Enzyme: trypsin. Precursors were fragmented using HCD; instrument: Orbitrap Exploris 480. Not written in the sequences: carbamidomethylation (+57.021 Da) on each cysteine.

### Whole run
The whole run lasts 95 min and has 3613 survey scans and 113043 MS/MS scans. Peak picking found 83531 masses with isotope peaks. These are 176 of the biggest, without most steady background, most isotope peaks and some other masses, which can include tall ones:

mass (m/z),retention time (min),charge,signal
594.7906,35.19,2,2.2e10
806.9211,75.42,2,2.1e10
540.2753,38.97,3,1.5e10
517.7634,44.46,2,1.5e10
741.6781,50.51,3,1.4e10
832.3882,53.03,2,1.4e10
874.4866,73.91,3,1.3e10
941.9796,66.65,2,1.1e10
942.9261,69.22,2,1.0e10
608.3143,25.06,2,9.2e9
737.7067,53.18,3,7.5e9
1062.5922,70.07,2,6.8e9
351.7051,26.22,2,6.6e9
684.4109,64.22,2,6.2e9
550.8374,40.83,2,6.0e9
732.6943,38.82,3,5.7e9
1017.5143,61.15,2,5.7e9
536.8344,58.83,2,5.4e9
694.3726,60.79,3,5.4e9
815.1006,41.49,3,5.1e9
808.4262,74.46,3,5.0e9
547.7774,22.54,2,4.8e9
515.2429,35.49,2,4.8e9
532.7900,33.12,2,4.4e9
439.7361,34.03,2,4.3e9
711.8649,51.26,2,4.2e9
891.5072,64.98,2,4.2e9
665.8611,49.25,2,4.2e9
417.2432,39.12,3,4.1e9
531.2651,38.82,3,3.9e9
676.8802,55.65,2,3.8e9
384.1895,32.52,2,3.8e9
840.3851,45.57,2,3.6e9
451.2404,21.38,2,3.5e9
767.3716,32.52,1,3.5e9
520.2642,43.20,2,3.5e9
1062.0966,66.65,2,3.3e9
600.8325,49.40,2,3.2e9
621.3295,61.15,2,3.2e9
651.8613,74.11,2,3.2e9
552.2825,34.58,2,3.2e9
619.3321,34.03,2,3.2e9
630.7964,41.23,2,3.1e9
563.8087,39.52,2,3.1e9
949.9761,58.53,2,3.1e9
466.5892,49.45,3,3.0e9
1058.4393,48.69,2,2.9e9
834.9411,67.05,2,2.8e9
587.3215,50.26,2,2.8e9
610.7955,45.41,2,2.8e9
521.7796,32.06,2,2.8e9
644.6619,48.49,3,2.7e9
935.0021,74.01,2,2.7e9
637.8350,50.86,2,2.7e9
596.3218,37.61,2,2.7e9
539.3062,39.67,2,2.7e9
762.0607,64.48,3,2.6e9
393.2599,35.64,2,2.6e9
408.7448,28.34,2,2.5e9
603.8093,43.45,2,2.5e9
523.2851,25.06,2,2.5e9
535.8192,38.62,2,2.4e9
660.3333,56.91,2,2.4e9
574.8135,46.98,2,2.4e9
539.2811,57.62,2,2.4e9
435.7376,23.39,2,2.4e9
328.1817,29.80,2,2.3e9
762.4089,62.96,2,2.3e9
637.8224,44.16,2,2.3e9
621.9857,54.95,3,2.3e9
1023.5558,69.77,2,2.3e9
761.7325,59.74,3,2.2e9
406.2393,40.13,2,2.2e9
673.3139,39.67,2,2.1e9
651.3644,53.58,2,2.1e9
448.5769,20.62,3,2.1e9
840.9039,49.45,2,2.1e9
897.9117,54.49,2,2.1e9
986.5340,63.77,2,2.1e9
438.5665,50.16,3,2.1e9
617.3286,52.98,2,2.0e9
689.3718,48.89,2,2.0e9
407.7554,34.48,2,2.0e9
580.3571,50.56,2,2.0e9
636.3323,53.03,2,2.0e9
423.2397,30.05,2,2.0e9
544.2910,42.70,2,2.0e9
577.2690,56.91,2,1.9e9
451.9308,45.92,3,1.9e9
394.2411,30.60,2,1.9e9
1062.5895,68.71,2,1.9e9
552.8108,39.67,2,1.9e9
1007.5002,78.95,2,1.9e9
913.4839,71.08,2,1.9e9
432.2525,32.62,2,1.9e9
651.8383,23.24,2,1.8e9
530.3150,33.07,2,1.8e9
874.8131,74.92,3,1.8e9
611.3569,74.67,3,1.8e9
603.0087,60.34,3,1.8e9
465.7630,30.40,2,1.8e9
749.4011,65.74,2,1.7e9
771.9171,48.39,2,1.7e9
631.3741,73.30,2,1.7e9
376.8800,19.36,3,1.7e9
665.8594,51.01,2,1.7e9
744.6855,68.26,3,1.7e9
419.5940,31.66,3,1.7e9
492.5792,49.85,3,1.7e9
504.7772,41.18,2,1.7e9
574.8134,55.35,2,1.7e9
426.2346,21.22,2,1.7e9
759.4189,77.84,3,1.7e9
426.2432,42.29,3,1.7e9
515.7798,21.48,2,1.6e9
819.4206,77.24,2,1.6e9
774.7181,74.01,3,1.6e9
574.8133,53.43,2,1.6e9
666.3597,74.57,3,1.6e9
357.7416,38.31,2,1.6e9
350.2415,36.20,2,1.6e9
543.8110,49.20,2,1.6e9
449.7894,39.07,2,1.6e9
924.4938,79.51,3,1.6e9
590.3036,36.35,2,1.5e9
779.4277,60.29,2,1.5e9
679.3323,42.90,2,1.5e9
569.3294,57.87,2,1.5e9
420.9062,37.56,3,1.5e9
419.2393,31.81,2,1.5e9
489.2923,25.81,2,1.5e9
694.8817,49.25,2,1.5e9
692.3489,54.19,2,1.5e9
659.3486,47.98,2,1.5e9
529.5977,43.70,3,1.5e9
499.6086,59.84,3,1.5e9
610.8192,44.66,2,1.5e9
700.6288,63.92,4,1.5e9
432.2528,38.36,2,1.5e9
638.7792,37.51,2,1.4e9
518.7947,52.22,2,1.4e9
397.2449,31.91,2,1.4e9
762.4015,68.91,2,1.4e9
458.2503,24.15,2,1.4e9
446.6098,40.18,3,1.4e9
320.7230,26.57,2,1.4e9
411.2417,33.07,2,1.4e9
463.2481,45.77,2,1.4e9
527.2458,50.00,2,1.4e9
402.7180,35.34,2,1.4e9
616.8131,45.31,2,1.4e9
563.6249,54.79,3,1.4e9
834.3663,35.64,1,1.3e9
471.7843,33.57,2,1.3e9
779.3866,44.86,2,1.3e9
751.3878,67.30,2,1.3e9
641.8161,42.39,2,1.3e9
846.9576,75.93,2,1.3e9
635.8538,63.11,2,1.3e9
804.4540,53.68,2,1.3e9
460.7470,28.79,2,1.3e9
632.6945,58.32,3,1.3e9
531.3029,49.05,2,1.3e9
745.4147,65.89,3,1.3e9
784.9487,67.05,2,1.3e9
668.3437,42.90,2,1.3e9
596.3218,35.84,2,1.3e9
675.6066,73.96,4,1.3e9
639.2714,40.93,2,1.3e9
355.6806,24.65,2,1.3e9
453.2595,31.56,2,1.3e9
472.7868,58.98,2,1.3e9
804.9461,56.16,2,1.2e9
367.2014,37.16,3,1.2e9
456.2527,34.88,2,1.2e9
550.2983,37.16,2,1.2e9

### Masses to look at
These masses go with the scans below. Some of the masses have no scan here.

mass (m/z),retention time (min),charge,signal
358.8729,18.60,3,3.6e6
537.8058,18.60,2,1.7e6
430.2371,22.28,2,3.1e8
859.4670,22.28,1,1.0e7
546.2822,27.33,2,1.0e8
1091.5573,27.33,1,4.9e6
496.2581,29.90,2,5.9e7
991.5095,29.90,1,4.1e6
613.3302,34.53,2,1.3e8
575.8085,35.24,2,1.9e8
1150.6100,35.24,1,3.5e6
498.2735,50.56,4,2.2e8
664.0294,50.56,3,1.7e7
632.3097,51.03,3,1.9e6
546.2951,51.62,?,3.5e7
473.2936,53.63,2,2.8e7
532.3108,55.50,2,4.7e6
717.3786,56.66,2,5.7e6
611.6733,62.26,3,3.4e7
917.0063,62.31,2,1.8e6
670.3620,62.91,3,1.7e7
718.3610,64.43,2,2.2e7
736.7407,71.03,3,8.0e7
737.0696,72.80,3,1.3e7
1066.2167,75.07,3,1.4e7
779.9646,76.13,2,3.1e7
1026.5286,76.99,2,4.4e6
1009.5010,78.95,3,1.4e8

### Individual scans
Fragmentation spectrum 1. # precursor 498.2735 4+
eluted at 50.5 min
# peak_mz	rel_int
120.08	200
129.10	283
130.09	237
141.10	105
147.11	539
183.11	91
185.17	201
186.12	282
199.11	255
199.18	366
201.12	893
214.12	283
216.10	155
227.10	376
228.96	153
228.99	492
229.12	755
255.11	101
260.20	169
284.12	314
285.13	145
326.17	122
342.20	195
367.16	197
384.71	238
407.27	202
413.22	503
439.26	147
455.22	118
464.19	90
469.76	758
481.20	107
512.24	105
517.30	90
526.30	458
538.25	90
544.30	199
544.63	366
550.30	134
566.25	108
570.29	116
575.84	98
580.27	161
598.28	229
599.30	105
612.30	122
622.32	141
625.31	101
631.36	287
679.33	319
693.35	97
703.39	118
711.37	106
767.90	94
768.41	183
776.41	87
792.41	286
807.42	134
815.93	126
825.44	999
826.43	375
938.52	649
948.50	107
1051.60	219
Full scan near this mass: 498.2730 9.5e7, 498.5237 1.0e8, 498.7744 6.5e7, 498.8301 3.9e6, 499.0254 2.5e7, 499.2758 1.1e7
Assigned peaks:
ion	m/z
y1 +K	147.11
y2 +I	260.20
y3 +F	407.27
y5 +SH	631.36
y6 +H	768.41
y6^2	384.71
y7 +G	825.44
y7^2	413.22
y8 +I	938.52
y8^2	469.76
y9 +I	1051.60
y9^2	526.30
y10^2 +V	575.84
y15^3	550.30
b2 +ID	229.12
b3 +I	342.20
b4 +P	439.26
b15^2	792.41
y1-H2O	129.10
y1-NH3	130.09
y7-H2O	807.42
y9-H2O^2	517.30
y13-NH3^2	703.39
y14-NH3^2	767.90
y15-H2O^2	815.93
a2	201.12
int. NV-CO	186.12
int. PE-CO	199.11
int. NV	214.12
int. TN	216.10
int. PE	227.10
int. PEG	284.12
int. HF	285.13
int. DIP	326.17
int. PEGTNV	598.28
imm F	120.08
Sequence: IDIPEGTNVIIGHSHFIK, 99%

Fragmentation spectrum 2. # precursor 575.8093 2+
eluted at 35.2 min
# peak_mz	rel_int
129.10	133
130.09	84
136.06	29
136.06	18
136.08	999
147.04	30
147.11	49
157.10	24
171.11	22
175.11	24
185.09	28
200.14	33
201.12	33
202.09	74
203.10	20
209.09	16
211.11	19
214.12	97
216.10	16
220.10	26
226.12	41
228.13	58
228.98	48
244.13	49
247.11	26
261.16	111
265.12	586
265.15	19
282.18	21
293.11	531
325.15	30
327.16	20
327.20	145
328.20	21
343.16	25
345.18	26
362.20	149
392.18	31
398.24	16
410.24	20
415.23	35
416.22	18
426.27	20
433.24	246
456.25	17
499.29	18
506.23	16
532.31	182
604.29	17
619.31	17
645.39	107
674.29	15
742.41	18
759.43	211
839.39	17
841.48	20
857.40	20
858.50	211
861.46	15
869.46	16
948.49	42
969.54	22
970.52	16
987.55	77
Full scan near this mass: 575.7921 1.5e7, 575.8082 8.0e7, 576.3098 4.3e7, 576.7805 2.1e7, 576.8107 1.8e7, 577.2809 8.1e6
Assigned peaks:
ion	m/z
y1 +K	147.11
y2 +N	261.16
y3 +T	362.20
y4 +A	433.24
y5 +V	532.31
y6 +L	645.39
y7 +N	759.43
y8 +V	858.50
y9 +E	987.55
b2 +YE	293.11
b3 +V	392.18
b5 +NL	619.31
y1-H2O	129.10
y1-NH3	130.09
y2-NH3	244.13
y3-NH3	345.18
y4-H2O	415.23
y4-NH3	416.22
y7-NH3	742.41
y8-NH3	841.48
y9-H2O	969.54
y9-NH3	970.52
a2	265.12
int. VA	171.11
int. NL-CO	200.14
int. VN	214.12
int. TN	216.10
int. NL	228.13
int. EVN-H2O	325.15
int. VNL	327.20
int. EVN	343.16
int. NLVA	398.24
int. VNLV	426.27
imm Y	136.08
Sequence: YEVNLVATNK, 99%

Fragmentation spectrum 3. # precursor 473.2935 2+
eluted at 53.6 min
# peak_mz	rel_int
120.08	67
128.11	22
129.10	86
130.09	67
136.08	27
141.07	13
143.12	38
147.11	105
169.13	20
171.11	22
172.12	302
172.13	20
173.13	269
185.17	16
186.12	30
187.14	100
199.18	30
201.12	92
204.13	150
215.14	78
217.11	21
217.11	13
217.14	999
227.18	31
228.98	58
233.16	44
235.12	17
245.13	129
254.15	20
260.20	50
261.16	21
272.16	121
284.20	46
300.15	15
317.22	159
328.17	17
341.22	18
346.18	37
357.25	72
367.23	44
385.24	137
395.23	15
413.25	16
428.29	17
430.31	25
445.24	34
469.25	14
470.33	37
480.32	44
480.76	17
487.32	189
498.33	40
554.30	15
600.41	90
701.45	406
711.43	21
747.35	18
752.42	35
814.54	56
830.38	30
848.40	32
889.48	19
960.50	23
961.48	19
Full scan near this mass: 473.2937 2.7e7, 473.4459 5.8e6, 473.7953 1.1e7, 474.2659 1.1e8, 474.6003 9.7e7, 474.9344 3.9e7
Assigned peaks:
ion	m/z
y1 +K	147.11
y2 +G	204.13
y3 +I	317.22
y4 +L	430.31
y5 +G	487.32
y6 +I	600.41
y7 +T	701.45
y8 +I	814.54
b2 +MI	245.13
b3 +T	346.18
y1-H2O	129.10
y1-NH3	130.09
y2-H2O	186.12
b3-H2O	328.17
a2	217.14
int. IG-CO	143.12
int. IG	171.11
int. IT-CO	187.14
int. LI-CO	199.18
int. IT	215.14
int. LI	227.18
int. TIG-H2O	254.15
int. TIG	272.16
int. IGL	284.20
int. GLIG	341.22
int. ITIG	385.24
Sequence: MITIGLIGK, 95%

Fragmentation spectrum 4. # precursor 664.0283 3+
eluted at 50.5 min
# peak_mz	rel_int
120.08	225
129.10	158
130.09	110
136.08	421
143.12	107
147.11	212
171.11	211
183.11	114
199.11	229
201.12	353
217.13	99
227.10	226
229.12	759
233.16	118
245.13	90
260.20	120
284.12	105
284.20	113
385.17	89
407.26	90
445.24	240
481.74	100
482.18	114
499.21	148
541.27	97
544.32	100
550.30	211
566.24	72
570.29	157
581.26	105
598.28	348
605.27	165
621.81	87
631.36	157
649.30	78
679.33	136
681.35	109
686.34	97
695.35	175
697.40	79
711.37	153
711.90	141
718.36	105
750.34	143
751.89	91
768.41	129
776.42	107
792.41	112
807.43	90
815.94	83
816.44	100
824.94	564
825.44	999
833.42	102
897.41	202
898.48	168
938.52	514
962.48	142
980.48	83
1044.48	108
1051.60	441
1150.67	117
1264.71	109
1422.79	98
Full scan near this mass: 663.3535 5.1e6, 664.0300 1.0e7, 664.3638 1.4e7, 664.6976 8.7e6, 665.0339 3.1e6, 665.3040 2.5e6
Same neutral mass as scan 1, at another charge and at about the same time. Recurring here: that scan's y2, y3, y5, y6, y7, y8, y9 and y15^3.
Assigned peaks:
ion	m/z
y1 +K	147.11
y2 +I	260.20
y3 +F	407.26
y4 +H	544.32
y5 +S	631.36
y6 +H	768.41
y7 +G	825.44
y8 +I	938.52
y9 +I	1051.60
y10 +V	1150.67
y11 +N	1264.71
y13 +GT	1422.79
y13^2	711.90
y14^2 +E	776.42
y15^2 +P	824.94
y15^3	550.30
b2 +ID	229.12
b15^2	792.41
y1-H2O	129.10
y1-NH3	130.09
y7-H2O	807.43
y15-H2O^2	815.94
a2	201.12
int. IG-CO	143.12
int. IG	171.11
int. PE-CO	199.11
int. PE	227.10
int. PEG	284.12
int. IIG	284.20
int. PEGT	385.17
int. PEGTN	499.21
int. PEGTNV	598.28
imm F	120.08
y15-H2O^2+i	816.44
Sequence: IDIPEGTNVIIGHSHFIK, 99%

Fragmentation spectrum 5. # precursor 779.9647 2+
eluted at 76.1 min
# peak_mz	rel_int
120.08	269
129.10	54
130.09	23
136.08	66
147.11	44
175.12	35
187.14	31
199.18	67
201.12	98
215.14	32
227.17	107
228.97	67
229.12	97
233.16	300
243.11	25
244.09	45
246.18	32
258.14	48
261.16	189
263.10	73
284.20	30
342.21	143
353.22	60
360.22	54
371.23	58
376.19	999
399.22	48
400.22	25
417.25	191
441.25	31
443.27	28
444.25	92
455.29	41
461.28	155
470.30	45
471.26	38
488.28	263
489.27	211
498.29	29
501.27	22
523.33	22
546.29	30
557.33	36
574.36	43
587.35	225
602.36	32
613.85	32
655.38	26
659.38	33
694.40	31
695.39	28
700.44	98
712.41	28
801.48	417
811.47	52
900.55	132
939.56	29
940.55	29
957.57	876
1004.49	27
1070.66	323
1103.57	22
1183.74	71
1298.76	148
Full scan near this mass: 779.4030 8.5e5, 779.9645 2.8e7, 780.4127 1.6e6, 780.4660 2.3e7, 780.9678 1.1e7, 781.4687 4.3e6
Assigned peaks:
ion	m/z
y1 +K	147.11
y2 +V	246.18
y3 +N	360.22
y4 +G	417.25
y5 +A	488.28
y6 +V	587.35
y7 +I	700.44
y8 +T	801.48
y9 +V	900.55
y10 +G	957.57
y11 +L	1070.66
y12 +L	1183.74
y13 +D	1298.76
b2 +LF	261.16
b3 +D	376.19
b4 +L	489.27
b5 +L	602.36
b6 +G	659.38
y1-H2O	129.10
y1-NH3	130.09
y4-NH3	400.22
y7-NH3^2	342.21
y10-H2O	939.56
y10-NH3	940.55
b4-H2O	471.26
a2	233.16
a4	461.28
int. TI-CO	187.14
int. LL-CO	199.18
int. VT	201.12
int. TI	215.14
int. LL	227.17
int. DL	229.12
int. AGN	243.11
int. GVT	258.14
int. FD	263.10
int. LLG	284.20
int. LGVT	371.23
int. DLLG	399.22
imm F	120.08
Sequence: LFDLLGVTIVAGNVK, 99%

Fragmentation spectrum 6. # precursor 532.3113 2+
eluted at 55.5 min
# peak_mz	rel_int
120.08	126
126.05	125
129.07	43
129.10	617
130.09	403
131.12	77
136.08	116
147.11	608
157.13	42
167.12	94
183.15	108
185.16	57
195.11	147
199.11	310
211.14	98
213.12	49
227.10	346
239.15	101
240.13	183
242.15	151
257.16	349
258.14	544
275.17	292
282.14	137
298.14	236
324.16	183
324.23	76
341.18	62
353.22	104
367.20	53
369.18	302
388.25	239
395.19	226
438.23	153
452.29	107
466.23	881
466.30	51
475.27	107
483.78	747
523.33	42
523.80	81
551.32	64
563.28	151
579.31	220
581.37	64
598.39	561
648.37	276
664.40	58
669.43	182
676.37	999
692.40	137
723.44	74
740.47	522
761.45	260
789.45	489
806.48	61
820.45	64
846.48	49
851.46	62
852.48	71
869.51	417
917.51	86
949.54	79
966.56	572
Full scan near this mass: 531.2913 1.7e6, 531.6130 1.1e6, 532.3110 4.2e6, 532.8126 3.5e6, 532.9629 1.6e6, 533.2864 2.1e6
Assigned peaks:
ion	m/z
y1 +K	147.11
y2 +Q	275.17
y3 +L	388.25
y5 +PI	598.39
y6 +A	669.43
y7 +A	740.47
y8 +E	869.51
y9 +P	966.56
y9^2	483.78
b2 +PP	195.11
b3 +E	324.16
b4 +A	395.19
b5 +A	466.23
b6 +P	563.28
b7 +I	676.37
b8 +L	789.45
b9 +Q	917.51
y1-H2O	129.10
y1-NH3	130.09
y2-H2O	257.16
y2-NH3	258.14
y5-NH3	581.37
y7-NH3	723.44
y8-NH3	852.48
y9-NH3	949.54
y9-NH3^2	475.27
a2	167.12
a4	367.20
a5	438.23
a7	648.37
a8	761.45
parent-NH3^2	523.80
int. PI-CO	183.15
int. PE-CO	199.11
int. PI	211.14
int. PE	227.10
int. AAP	240.13
int. LQ	242.15
int. PEA	298.14
int. PIL	324.23
int. AAPI	353.22
int. PEAA	369.18
int. PILQ	452.29
int. PEAAPI	579.31
Sequence: PPEAAPILQK, 99%

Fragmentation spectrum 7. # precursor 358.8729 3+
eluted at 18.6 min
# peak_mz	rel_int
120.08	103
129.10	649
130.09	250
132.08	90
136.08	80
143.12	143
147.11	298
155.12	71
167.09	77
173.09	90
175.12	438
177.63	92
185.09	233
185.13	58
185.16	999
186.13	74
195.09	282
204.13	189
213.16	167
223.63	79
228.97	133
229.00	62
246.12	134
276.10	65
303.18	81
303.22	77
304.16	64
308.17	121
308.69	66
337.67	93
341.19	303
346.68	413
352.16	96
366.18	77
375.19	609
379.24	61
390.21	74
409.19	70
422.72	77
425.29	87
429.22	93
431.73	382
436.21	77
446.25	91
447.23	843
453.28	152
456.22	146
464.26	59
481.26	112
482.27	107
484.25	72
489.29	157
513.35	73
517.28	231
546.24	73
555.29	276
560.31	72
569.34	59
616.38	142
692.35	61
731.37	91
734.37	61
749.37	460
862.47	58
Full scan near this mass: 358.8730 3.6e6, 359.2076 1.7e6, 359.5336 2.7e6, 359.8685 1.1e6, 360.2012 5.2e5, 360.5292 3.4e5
Assigned peaks:
ion	m/z
y1 +K	147.11
y2 +G	204.13
y3 +H	341.19
y4 +D	456.22
y5 +V	555.29
y6 +H	692.35
y6^2	346.68
y7 +G	749.37
y7^2	375.19
y8^2 +I	431.73
y9^2 +V	481.26
b2 +IV	213.16
y1-H2O	129.10
y1-NH3	130.09
y2-H2O	186.13
y6-H2O^2	337.67
y7-H2O	731.37
y7-H2O^2	366.18
y8-H2O^2	422.72
a2	185.16
int. GH-CO	167.09
int. GH	195.09
int. IGH	308.17
int. HVD	352.16
Sequence: IVIGHVDHGK, 99%

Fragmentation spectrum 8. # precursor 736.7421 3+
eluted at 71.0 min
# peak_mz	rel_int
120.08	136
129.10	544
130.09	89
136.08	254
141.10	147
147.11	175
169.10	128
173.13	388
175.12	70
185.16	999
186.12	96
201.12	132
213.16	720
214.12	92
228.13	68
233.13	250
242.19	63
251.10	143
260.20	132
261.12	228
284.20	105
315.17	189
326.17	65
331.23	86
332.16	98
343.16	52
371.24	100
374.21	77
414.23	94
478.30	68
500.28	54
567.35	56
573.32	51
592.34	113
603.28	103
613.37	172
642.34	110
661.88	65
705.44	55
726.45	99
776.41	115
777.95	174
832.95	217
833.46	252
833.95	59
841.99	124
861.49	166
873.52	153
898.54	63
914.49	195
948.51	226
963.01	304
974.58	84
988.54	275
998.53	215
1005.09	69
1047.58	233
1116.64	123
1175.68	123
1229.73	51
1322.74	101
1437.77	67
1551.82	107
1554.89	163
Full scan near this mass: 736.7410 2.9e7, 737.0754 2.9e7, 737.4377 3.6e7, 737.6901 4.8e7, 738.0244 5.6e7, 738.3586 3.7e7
Assigned peaks:
ion	m/z
y1 +K	147.11
y2 +L	260.20
y3 +A	331.23
y4 +F	478.30
y5 +N	592.34
y6 +I	705.44
y8 +DQ	948.51
y9 +V	1047.58
y10 +K	1175.68
y11 +F	1322.74
y11^2	661.88
y12 +D	1437.77
y13 +N	1551.82
y13^2	776.41
y14^2 +L	832.95
y15^2 +Y	914.49
y16^2 +P	963.01
y16^3	642.34
y17^2 +A	998.53
b2 +IV	213.16
b3 +A	284.20
y1-H2O	129.10
y1-NH3	130.09
y2-H2O	242.19
a2	185.16
int. AP-CO	141.10
int. AP	169.10
int. LN	228.13
int. PY-CO	233.13
int. PY	261.12
int. APY	332.16
int. LND	343.16
int. PYL	374.21
int. PYLND	603.28
imm F	120.08
imm Y	136.08
Sequence: IVAPYLNDFKVDQINFALK, 99%

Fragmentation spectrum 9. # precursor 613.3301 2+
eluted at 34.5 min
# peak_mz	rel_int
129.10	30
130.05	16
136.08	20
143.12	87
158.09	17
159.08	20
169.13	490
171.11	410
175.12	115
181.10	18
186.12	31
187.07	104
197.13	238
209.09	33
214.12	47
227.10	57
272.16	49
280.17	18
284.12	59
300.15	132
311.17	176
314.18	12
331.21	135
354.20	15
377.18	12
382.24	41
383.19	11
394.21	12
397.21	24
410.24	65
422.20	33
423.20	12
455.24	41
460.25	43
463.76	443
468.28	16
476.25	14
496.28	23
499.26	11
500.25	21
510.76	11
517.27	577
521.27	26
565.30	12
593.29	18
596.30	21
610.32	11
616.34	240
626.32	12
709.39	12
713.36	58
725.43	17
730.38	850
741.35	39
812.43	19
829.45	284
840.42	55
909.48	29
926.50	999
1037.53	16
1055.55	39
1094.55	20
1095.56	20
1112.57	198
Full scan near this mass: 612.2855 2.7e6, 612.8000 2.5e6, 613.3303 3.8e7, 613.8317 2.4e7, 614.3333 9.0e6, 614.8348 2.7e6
Assigned peaks:
ion	m/z
y1 +R	175.12
y3 +GV	331.21
y4 +E	460.25
y5 +G	517.27
y6 +V	616.34
y7 +N	730.38
y8 +V	829.45
y9 +P	926.50
y9^2	463.76
y10 +E	1055.55
y11 +G	1112.57
b2 +LG	171.11
b3 +E	300.15
b4 +P	397.21
b5 +V	496.28
b6 +N	610.32
b7 +V	709.39
y1-NH3	158.09
y3-NH3	314.18
y5-H2O	499.26
y5-NH3	500.25
y7-NH3	713.36
y8-NH3	812.43
y9-NH3	909.48
y9-NH3^2	455.24
y10-H2O	1037.53
y11-H2O	1094.55
b6-NH3	593.29
a2	143.12
a3	272.16
a5	468.28
int. GE-CO	159.08
int. PV-CO	169.13
int. VN-CO	186.12
int. GE	187.07
int. PV	197.13
int. EP-H2O	209.09
int. VN	214.12
int. EP	227.10
int. GEP	284.12
int. PVN	311.17
int. GEPV	383.19
int. PVNV	410.24
int. PVNVGE	596.30
y11-H2O+i	1095.56
Sequence: LGEPVNVGEGVR, 99%

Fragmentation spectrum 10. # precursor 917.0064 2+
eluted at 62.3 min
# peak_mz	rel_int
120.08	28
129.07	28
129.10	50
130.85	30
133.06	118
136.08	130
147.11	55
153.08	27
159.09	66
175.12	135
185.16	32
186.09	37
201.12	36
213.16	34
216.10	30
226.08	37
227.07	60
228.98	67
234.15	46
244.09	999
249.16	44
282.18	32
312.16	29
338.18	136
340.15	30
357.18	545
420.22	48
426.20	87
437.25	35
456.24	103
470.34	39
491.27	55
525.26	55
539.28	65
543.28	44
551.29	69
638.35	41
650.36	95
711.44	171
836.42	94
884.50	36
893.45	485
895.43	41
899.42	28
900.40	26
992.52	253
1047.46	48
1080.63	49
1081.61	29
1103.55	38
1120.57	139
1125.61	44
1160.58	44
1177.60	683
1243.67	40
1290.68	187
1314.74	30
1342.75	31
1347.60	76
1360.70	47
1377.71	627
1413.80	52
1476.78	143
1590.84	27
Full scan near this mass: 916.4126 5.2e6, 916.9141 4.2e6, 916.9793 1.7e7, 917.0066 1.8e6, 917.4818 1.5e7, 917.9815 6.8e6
Assigned peaks:
ion	m/z
y1 +K	147.11
y2 +S	234.15
y3 +W	420.22
y4 +A	491.27
b8	884.50
b10 +PV	1080.63
b11 +Y	1243.67
b12 +V	1342.75
b13 +A	1413.80
y1-H2O	129.10
imm F	120.08
imm Y	136.08
imm W	159.09
Sequence: RLIPGFEAPVYVAWSK, 90%

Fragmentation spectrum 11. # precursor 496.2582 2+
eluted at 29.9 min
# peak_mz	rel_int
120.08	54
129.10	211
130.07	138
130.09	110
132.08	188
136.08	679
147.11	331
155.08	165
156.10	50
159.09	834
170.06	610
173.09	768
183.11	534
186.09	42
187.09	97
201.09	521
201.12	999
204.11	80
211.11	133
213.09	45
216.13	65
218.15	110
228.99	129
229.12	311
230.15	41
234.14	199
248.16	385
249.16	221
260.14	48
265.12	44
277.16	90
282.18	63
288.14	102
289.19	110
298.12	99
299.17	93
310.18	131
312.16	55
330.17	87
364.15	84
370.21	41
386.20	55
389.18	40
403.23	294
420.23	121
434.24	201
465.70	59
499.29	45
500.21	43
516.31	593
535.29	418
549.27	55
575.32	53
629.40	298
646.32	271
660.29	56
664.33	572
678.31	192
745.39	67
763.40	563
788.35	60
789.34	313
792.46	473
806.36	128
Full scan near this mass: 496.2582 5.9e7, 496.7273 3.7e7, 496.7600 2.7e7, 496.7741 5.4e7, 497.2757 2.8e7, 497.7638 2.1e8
Assigned peaks:
ion	m/z
y1 +K	147.11
y2 +T	248.16
y3 +W	434.24
y4 +T	535.29
y5 +E	664.33
y6 +V	763.40
b2 +EV	229.12
y1-H2O	129.10
y1-NH3	130.09
y2-H2O	230.15
y5-H2O	646.32
y6-H2O	745.39
b2-H2O	211.11
b3-H2O	310.18
a2	201.12
int. VET-H2O	312.16
int. VET	330.17
int. TWT	389.18
imm W	159.09
Sequence: EVVETWTK, 99%
Probable co-eluting peptide: WQEEWSK, charge 2, m/z 496.73; its peaks: y2 234.14, y3 420.23, y4 549.27, y5 678.31, y6 806.36

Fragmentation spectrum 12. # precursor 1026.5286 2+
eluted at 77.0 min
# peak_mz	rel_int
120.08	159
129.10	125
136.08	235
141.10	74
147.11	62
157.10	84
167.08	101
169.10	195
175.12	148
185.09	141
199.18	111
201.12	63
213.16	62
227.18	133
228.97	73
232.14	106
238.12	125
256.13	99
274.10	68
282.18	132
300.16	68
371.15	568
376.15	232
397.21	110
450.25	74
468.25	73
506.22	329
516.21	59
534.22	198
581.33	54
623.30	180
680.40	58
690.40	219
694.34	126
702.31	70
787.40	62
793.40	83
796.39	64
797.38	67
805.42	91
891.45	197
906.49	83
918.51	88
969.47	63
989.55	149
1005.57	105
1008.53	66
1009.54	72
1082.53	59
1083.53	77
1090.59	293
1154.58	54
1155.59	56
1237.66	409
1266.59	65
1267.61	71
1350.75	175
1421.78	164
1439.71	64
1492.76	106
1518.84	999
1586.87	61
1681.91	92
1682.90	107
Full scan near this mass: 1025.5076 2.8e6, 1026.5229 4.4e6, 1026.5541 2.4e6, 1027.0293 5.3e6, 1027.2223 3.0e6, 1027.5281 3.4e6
Assigned peaks:
ion	m/z
y1 +R	175.12
y6	690.40
y7 +D	805.42
y8 +L	918.51
y9 +A	989.55
y10 +T	1090.59
y11 +F	1237.66
y12 +L	1350.75
y13 +A	1421.78
y14 +P	1518.84
y15 +Y	1681.91
b2 +PS	185.09
b3 +A	256.13
b4 +D	371.15
b5 +Y	534.22
b7 +PA	702.31
b2-H2O	167.08
b3-H2O	238.12
b5-H2O	516.21
b8-H2O	797.38
a2	157.10
a5	506.22
int. PA-CO	141.10
int. PA	169.10
int. VI	213.16
int. SAD	274.10
int. PAL	282.18
int. ALD	300.16
int. DYP	376.15
imm F	120.08
imm Y	136.08
y15+i	1682.90
Sequence: PSADYPALFTALDATMVIR, 99%

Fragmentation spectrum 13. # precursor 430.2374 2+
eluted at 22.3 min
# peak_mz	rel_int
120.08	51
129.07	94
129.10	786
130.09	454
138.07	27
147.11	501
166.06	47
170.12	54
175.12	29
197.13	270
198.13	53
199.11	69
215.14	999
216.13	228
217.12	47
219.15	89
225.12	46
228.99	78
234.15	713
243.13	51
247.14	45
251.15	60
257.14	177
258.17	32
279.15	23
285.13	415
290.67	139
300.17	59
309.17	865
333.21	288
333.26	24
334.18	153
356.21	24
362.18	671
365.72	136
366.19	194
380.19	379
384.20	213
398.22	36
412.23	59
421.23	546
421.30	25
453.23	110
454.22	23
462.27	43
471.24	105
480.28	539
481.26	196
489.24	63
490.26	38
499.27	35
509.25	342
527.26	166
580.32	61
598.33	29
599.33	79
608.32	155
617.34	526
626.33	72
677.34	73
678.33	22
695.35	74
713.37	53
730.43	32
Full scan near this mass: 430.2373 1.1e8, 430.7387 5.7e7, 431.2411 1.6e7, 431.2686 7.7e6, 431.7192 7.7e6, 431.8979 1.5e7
Assigned peaks:
ion	m/z
y1 +K	147.11
y2 +S	234.15
y3 +V	333.21
y4 +F	480.28
y5 +H	617.34
y5^2	309.17
y6 +I	730.43
y6^2	365.72
b2 +EI	243.13
b3 +H	380.19
b4 +F	527.26
b5 +V	626.33
b6 +S	713.37
y1-H2O	129.10
y1-NH3	130.09
y2-H2O	216.13
y2-NH3	217.12
y4-H2O	462.27
y5-H2O	599.33
y5-H2O^2	300.17
b2-H2O	225.12
b3-H2O	362.18
b4-H2O	509.25
b5-H2O	608.32
b6-H2O	695.35
a2	215.14
a4	499.27
parent-H2O^2	421.23
int. FV-CO	219.15
int. FV	247.14
int. IH	251.15
int. HF-CO	257.14
int. HF	285.13
int. HFV	384.20
int. IHF	398.22
int. HFVS	471.24
imm F	120.08
Sequence: EIHFVSK, 99%

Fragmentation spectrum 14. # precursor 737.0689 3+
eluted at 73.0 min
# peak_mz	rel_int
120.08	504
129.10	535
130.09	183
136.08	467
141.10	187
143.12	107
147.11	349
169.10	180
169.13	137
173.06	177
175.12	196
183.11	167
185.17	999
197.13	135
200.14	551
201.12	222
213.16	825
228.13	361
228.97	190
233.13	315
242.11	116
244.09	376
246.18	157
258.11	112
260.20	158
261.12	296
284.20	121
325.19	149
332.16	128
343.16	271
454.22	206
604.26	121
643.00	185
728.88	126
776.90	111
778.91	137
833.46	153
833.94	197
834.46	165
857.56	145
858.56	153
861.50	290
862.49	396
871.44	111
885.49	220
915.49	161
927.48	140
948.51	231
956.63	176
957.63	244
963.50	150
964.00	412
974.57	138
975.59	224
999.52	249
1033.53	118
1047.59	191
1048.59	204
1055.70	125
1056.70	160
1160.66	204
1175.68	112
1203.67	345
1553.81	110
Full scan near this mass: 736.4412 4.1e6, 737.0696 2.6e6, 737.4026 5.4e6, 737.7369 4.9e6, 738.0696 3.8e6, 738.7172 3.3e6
Compared with scan 8, this peptide measures about 0.98 Da heavier. Shared peaks include that scan's b2, b3, y1, y2, y8, y9 and y10. Moved by the same mass, divided by the ion's charge: that scan's y13^2 to 776.90, y14^2 to 833.46, y16^2 to 963.50.
Assigned peaks:
ion	m/z
y1 +K	147.11
y2 +L	260.20
y8	948.51
y9 +V	1047.59
y10 +K	1175.68
y13^2 +N[Deamidated]DF	776.90
y14^2 +L	833.46
y16^2 +PY	963.50
b2 +IV	213.16
b3 +A	284.20
y1-H2O	129.10
y1-NH3	130.09
a2	185.17
int. APY	332.16
int. VDQ	343.16
int. PYLN[Deamidated]D	604.26
imm F	120.08
imm Y	136.08
y9+i	1048.59
Sequence: IVAPYLN[Deamidated]DFKVDQINFALK, 95%

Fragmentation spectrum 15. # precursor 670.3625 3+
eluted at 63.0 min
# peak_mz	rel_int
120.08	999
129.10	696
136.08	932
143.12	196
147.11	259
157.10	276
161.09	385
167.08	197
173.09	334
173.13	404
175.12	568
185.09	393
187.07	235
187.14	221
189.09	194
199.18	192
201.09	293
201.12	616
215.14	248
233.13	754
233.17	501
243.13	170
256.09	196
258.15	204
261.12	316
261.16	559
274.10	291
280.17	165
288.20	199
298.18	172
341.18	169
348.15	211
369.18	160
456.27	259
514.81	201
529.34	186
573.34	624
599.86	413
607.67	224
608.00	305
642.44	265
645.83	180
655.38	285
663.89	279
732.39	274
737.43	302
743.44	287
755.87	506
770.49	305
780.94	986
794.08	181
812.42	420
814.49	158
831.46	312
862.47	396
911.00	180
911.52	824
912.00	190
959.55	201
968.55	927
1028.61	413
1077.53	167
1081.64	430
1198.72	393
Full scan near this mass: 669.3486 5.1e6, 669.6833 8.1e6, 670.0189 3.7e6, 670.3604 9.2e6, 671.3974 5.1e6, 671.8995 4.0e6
Assigned peaks:
ion	m/z
y1 +R	175.12
y2 +L	288.20
y9	1028.61
y9^2	514.81
y11 +GL	1198.72
y11^2	599.86
y12^2 +Q	663.89
y13^2 +F	737.43
y14^2 +S	780.94
y15^2 +Y	862.47
y16^2 +P	911.00
y16^3	607.67
b2 +TS	189.09
y12-NH3^2	655.38
a2	161.09
a3	258.15
imm F	120.08
imm Y	136.08
y16^3+i	608.00
Sequence: TSPYSFQGLGEEGLK[Methyl]ILR, 50% / TSPYSFQGLGE[Methyl]EGLKILR, 15% / TSPYSFQGLGEE[Methyl]GLKILR, 15%
Too few site-determining ions to place the modification firmly.

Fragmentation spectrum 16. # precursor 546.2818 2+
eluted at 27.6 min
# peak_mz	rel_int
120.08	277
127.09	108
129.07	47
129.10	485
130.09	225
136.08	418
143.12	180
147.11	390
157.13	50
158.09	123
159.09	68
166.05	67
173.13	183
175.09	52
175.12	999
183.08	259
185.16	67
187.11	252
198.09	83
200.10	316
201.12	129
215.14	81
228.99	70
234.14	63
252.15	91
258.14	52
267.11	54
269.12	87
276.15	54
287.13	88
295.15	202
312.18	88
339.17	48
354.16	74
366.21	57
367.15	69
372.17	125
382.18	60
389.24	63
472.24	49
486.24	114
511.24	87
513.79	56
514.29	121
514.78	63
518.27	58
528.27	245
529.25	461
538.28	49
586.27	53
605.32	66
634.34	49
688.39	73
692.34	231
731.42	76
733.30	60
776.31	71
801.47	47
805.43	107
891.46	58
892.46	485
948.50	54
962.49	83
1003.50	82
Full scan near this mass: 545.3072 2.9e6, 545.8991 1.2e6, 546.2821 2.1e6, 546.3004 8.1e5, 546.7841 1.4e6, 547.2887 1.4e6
Assigned peaks:
ion	m/z
y1 +K	147.11
y2 +E	276.15
y3 +L	389.24
y5 +SE	605.32
y6 +S	692.34
y7 +L	805.43
y8 +S	892.46
b2 +AQ	200.10
b3 +S	287.13
y1-H2O	129.10
y1-NH3	130.09
y2-H2O	258.14
y9-NH3	1003.50
b2-NH3	183.08
b3-H2O	269.12
Sequence: AQSLSSELEK, 99%

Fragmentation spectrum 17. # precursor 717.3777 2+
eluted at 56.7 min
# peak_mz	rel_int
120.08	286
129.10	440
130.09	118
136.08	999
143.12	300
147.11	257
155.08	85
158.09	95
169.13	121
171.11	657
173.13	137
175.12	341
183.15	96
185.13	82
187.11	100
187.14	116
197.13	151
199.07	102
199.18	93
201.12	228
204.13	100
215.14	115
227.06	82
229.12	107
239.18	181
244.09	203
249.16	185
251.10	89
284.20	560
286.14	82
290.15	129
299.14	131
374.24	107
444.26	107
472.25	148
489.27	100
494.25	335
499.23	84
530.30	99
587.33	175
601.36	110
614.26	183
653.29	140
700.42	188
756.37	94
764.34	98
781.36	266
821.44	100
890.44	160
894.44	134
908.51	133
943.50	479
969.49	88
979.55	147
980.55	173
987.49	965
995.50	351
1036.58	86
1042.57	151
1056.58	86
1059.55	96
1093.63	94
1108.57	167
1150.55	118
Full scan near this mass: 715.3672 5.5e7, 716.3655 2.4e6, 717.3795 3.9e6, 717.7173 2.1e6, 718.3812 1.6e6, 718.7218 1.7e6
Assigned peaks:
ion	m/z
y1 +K	147.11
y2 +G	204.13
y4 +GL	374.24
y5 +D	489.27
y9	890.44
y10 +P	987.49
y10^2	494.25
y11 +Y	1150.55
b2 +VA	171.11
b3 +L	284.20
y1-H2O	129.10
y1-NH3	130.09
y2-NH3	187.11
y10-H2O	969.49
a2	143.12
int. LDG	286.14
int. PGCAL	499.23
int. PGCALD	614.26
imm Y	136.08
Sequence: VALYPGCALDGLGK, 99%

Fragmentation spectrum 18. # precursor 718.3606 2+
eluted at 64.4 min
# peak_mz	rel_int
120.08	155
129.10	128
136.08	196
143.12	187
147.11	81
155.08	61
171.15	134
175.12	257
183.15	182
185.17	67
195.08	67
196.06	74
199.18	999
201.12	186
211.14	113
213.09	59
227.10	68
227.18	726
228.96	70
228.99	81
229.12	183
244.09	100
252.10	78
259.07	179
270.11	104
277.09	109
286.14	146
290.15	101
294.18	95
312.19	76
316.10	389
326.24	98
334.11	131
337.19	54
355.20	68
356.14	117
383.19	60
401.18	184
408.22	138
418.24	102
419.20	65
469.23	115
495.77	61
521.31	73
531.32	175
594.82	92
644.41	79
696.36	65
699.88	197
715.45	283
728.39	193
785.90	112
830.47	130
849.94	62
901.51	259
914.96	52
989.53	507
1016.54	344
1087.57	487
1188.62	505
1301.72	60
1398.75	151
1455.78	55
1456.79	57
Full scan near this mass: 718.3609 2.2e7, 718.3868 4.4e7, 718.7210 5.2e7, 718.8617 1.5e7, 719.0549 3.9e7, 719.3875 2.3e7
Assigned peaks:
ion	m/z
y1 +K	147.11
y2 +F	294.18
y3 +N	408.22
y4 +L	521.31
y8	989.53
b2 +EM[Oxidation]	277.09
b3 +G	334.11
y1-H2O	129.10
b2-CH4SO	213.09
b2-H2O	259.07
b3-CH4SO	270.11
b3-H2O	316.10
imm F	120.08
Sequence: EM[Oxidation]GIPEELLNFK, 99%

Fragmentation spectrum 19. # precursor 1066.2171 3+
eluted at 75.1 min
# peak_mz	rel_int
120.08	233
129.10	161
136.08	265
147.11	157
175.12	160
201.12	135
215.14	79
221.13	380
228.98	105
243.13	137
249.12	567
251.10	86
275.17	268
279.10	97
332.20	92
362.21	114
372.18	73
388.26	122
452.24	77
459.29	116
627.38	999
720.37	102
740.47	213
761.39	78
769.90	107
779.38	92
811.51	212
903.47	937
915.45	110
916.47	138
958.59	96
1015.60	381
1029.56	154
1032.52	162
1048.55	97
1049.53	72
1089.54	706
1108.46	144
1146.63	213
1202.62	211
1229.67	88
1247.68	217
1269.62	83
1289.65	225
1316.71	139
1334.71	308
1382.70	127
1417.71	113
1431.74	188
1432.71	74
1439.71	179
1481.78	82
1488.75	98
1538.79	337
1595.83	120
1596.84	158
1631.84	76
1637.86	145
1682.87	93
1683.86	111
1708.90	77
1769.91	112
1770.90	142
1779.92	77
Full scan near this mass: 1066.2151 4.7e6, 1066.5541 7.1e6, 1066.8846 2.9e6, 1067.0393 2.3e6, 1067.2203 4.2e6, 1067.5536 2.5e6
Assigned peaks:
ion	m/z
y1 +R	175.12
y8	903.47
y8^2	452.24
y9 +E	1032.52
y10 +G	1089.54
y11 +I	1202.62
y12 +S	1289.65
y13 +Q	1417.71
y14 +A	1488.75
b2 +DY	279.10
b8	915.45
b12	1269.62
b13 +I	1382.70
b14 +G	1439.71
b14^2	720.37
b15 +V	1538.79
b15^2	769.90
b16 +V	1637.86
b17 +A	1708.90
b18 +A	1779.92
a2	251.10
imm Y	136.08
Sequence: DYLSSLVHPGEAIGVVAAQSIGEPGTQMTLR, 99%

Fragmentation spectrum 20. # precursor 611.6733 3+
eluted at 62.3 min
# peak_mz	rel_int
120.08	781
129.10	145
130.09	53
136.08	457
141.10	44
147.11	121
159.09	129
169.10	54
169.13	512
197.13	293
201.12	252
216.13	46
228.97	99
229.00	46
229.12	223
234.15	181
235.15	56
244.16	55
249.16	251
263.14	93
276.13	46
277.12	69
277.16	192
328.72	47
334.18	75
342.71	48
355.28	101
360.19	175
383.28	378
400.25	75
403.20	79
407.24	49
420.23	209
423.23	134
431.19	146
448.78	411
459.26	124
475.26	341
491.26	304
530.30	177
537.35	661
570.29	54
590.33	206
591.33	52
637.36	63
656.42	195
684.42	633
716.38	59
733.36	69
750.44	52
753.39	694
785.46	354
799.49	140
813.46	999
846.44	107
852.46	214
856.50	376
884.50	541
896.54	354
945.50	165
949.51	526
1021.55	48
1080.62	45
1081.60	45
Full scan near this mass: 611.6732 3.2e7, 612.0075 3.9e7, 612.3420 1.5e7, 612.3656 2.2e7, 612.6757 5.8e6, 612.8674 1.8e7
The same neutral mass as scan 10, at another charge and at about the same time. Shared peaks include scan 10's b8, b10, y1, y2, y3 and y4.
Assigned peaks:
ion	m/z
y1 +K	147.11
y2 +S	234.15
y3 +W	420.23
y4 +A	491.26
y5 +V	590.33
y6 +Y	753.39
y7 +V	852.46
y8 +P	949.51
y8^2	475.26
b3 +RLI	383.28
b5 +PG	537.35
b6 +F	684.42
b6^2	342.71
b7 +E	813.46
b7^2	407.24
b8 +A	884.50
b10 +PV	1080.62
y1-H2O	129.10
y1-NH3	130.09
y2-H2O	216.13
y3-NH3	403.20
a3	355.28
a6	656.42
a7	785.46
a8	856.50
int. AP-CO	141.10
int. AP	169.10
int. PV-CO	169.13
int. PV	197.13
int. VY-CO	235.15
int. VY	263.14
int. FE	277.12
int. YVA	334.18
int. PVY	360.19
int. PVYV	459.26
int. PVYVA	530.30
int. PVYVAW	716.38
imm F	120.08
imm Y	136.08
imm W	159.09
Sequence: RLIPGFEAPVYVAWSK, 99%

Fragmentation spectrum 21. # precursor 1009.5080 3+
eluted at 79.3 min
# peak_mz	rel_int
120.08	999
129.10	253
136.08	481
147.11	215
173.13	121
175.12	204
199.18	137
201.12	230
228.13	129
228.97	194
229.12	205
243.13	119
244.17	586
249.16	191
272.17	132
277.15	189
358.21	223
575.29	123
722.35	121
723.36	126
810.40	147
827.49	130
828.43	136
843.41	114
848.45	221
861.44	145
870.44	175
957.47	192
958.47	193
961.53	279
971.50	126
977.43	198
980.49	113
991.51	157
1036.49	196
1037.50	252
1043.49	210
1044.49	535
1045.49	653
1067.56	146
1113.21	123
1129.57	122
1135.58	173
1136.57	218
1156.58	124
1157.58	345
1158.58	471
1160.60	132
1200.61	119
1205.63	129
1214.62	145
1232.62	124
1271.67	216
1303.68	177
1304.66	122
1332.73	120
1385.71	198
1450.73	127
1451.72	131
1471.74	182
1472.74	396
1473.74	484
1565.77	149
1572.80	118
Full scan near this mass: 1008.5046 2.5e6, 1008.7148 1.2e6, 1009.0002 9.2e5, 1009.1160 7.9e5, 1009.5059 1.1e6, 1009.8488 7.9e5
Assigned peaks:
ion	m/z
y1 +K	147.11
y2 +P	244.17
y3 +N	358.21
y7	848.45
y8 +L	961.53
y12	1332.73
y17^2	971.50
b2 +IY	277.15
b7	828.43
b11	1232.62
b12 +A	1303.68
b13 +F	1450.73
b14 +D	1565.77
y1-H2O	129.10
b10-H2O	1067.56
b11-H2O	1214.62
a2	249.16
imm F	120.08
imm Y	136.08
Sequence: IYLAEHTIGSFAFDESGNLLDYVLNPK, 99%

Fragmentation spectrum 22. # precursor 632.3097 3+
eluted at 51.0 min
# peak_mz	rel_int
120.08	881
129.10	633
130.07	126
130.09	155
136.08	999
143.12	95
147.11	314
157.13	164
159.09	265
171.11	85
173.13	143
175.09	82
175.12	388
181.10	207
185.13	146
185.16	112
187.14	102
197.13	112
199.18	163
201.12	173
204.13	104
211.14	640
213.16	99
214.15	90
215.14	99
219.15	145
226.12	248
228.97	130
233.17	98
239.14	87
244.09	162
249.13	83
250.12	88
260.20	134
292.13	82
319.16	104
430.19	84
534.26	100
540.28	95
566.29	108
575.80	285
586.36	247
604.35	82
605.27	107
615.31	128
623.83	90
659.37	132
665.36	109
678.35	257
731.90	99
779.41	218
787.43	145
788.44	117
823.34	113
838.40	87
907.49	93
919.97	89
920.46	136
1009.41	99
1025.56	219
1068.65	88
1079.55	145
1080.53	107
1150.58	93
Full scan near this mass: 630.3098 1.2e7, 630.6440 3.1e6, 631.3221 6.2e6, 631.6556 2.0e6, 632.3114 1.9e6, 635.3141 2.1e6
Assigned peaks:
ion	m/z
y1 +R	175.12
y5	659.37
y6 +Q	787.43
b6	823.34
b7 +W	1009.41
a2	250.12
imm Y	136.08
imm W	159.09
Sequence: NYMREEWVQEEILR, 90%

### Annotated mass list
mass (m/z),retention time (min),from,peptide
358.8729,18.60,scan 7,IVIGHVDHGK
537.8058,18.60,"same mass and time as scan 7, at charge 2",IVIGHVDHGK
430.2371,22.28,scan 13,EIHFVSK
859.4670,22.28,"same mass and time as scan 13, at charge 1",EIHFVSK
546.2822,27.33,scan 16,AQSLSSELEK
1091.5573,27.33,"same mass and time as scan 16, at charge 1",AQSLSSELEK
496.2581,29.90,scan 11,EVVETWTK
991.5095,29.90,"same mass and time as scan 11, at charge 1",EVVETWTK
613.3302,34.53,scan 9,LGEPVNVGEGVR
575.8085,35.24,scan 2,YEVNLVATNK
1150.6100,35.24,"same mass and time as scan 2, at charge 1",YEVNLVATNK
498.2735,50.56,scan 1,IDIPEGTNVIIGHSHFIK
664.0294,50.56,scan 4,IDIPEGTNVIIGHSHFIK
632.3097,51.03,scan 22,NYMREEWVQEEILR
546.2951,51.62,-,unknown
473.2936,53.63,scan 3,MITIGLIGK
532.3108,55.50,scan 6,PPEAAPILQK
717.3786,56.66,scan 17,VALYPGCALDGLGK
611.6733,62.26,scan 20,RLIPGFEAPVYVAWSK
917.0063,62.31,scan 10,RLIPGFEAPVYVAWSK
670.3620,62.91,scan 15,TSPYSFQGLGEEGLK[Methyl]ILR (site uncertain)
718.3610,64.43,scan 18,EM[Oxidation]GIPEELLNFK
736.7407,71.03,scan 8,IVAPYLNDFKVDQINFALK
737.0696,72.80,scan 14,IVAPYLN[Deamidated]DFKVDQINFALK
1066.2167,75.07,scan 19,DYLSSLVHPGEAIGVVAAQSIGEPGTQMTLR
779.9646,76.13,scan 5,LFDLLGVTIVAGNVK
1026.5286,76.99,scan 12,PSADYPALFTALDATMVIR
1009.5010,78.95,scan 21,IYLAEHTIGSFAFDESGNLLDYVLNPK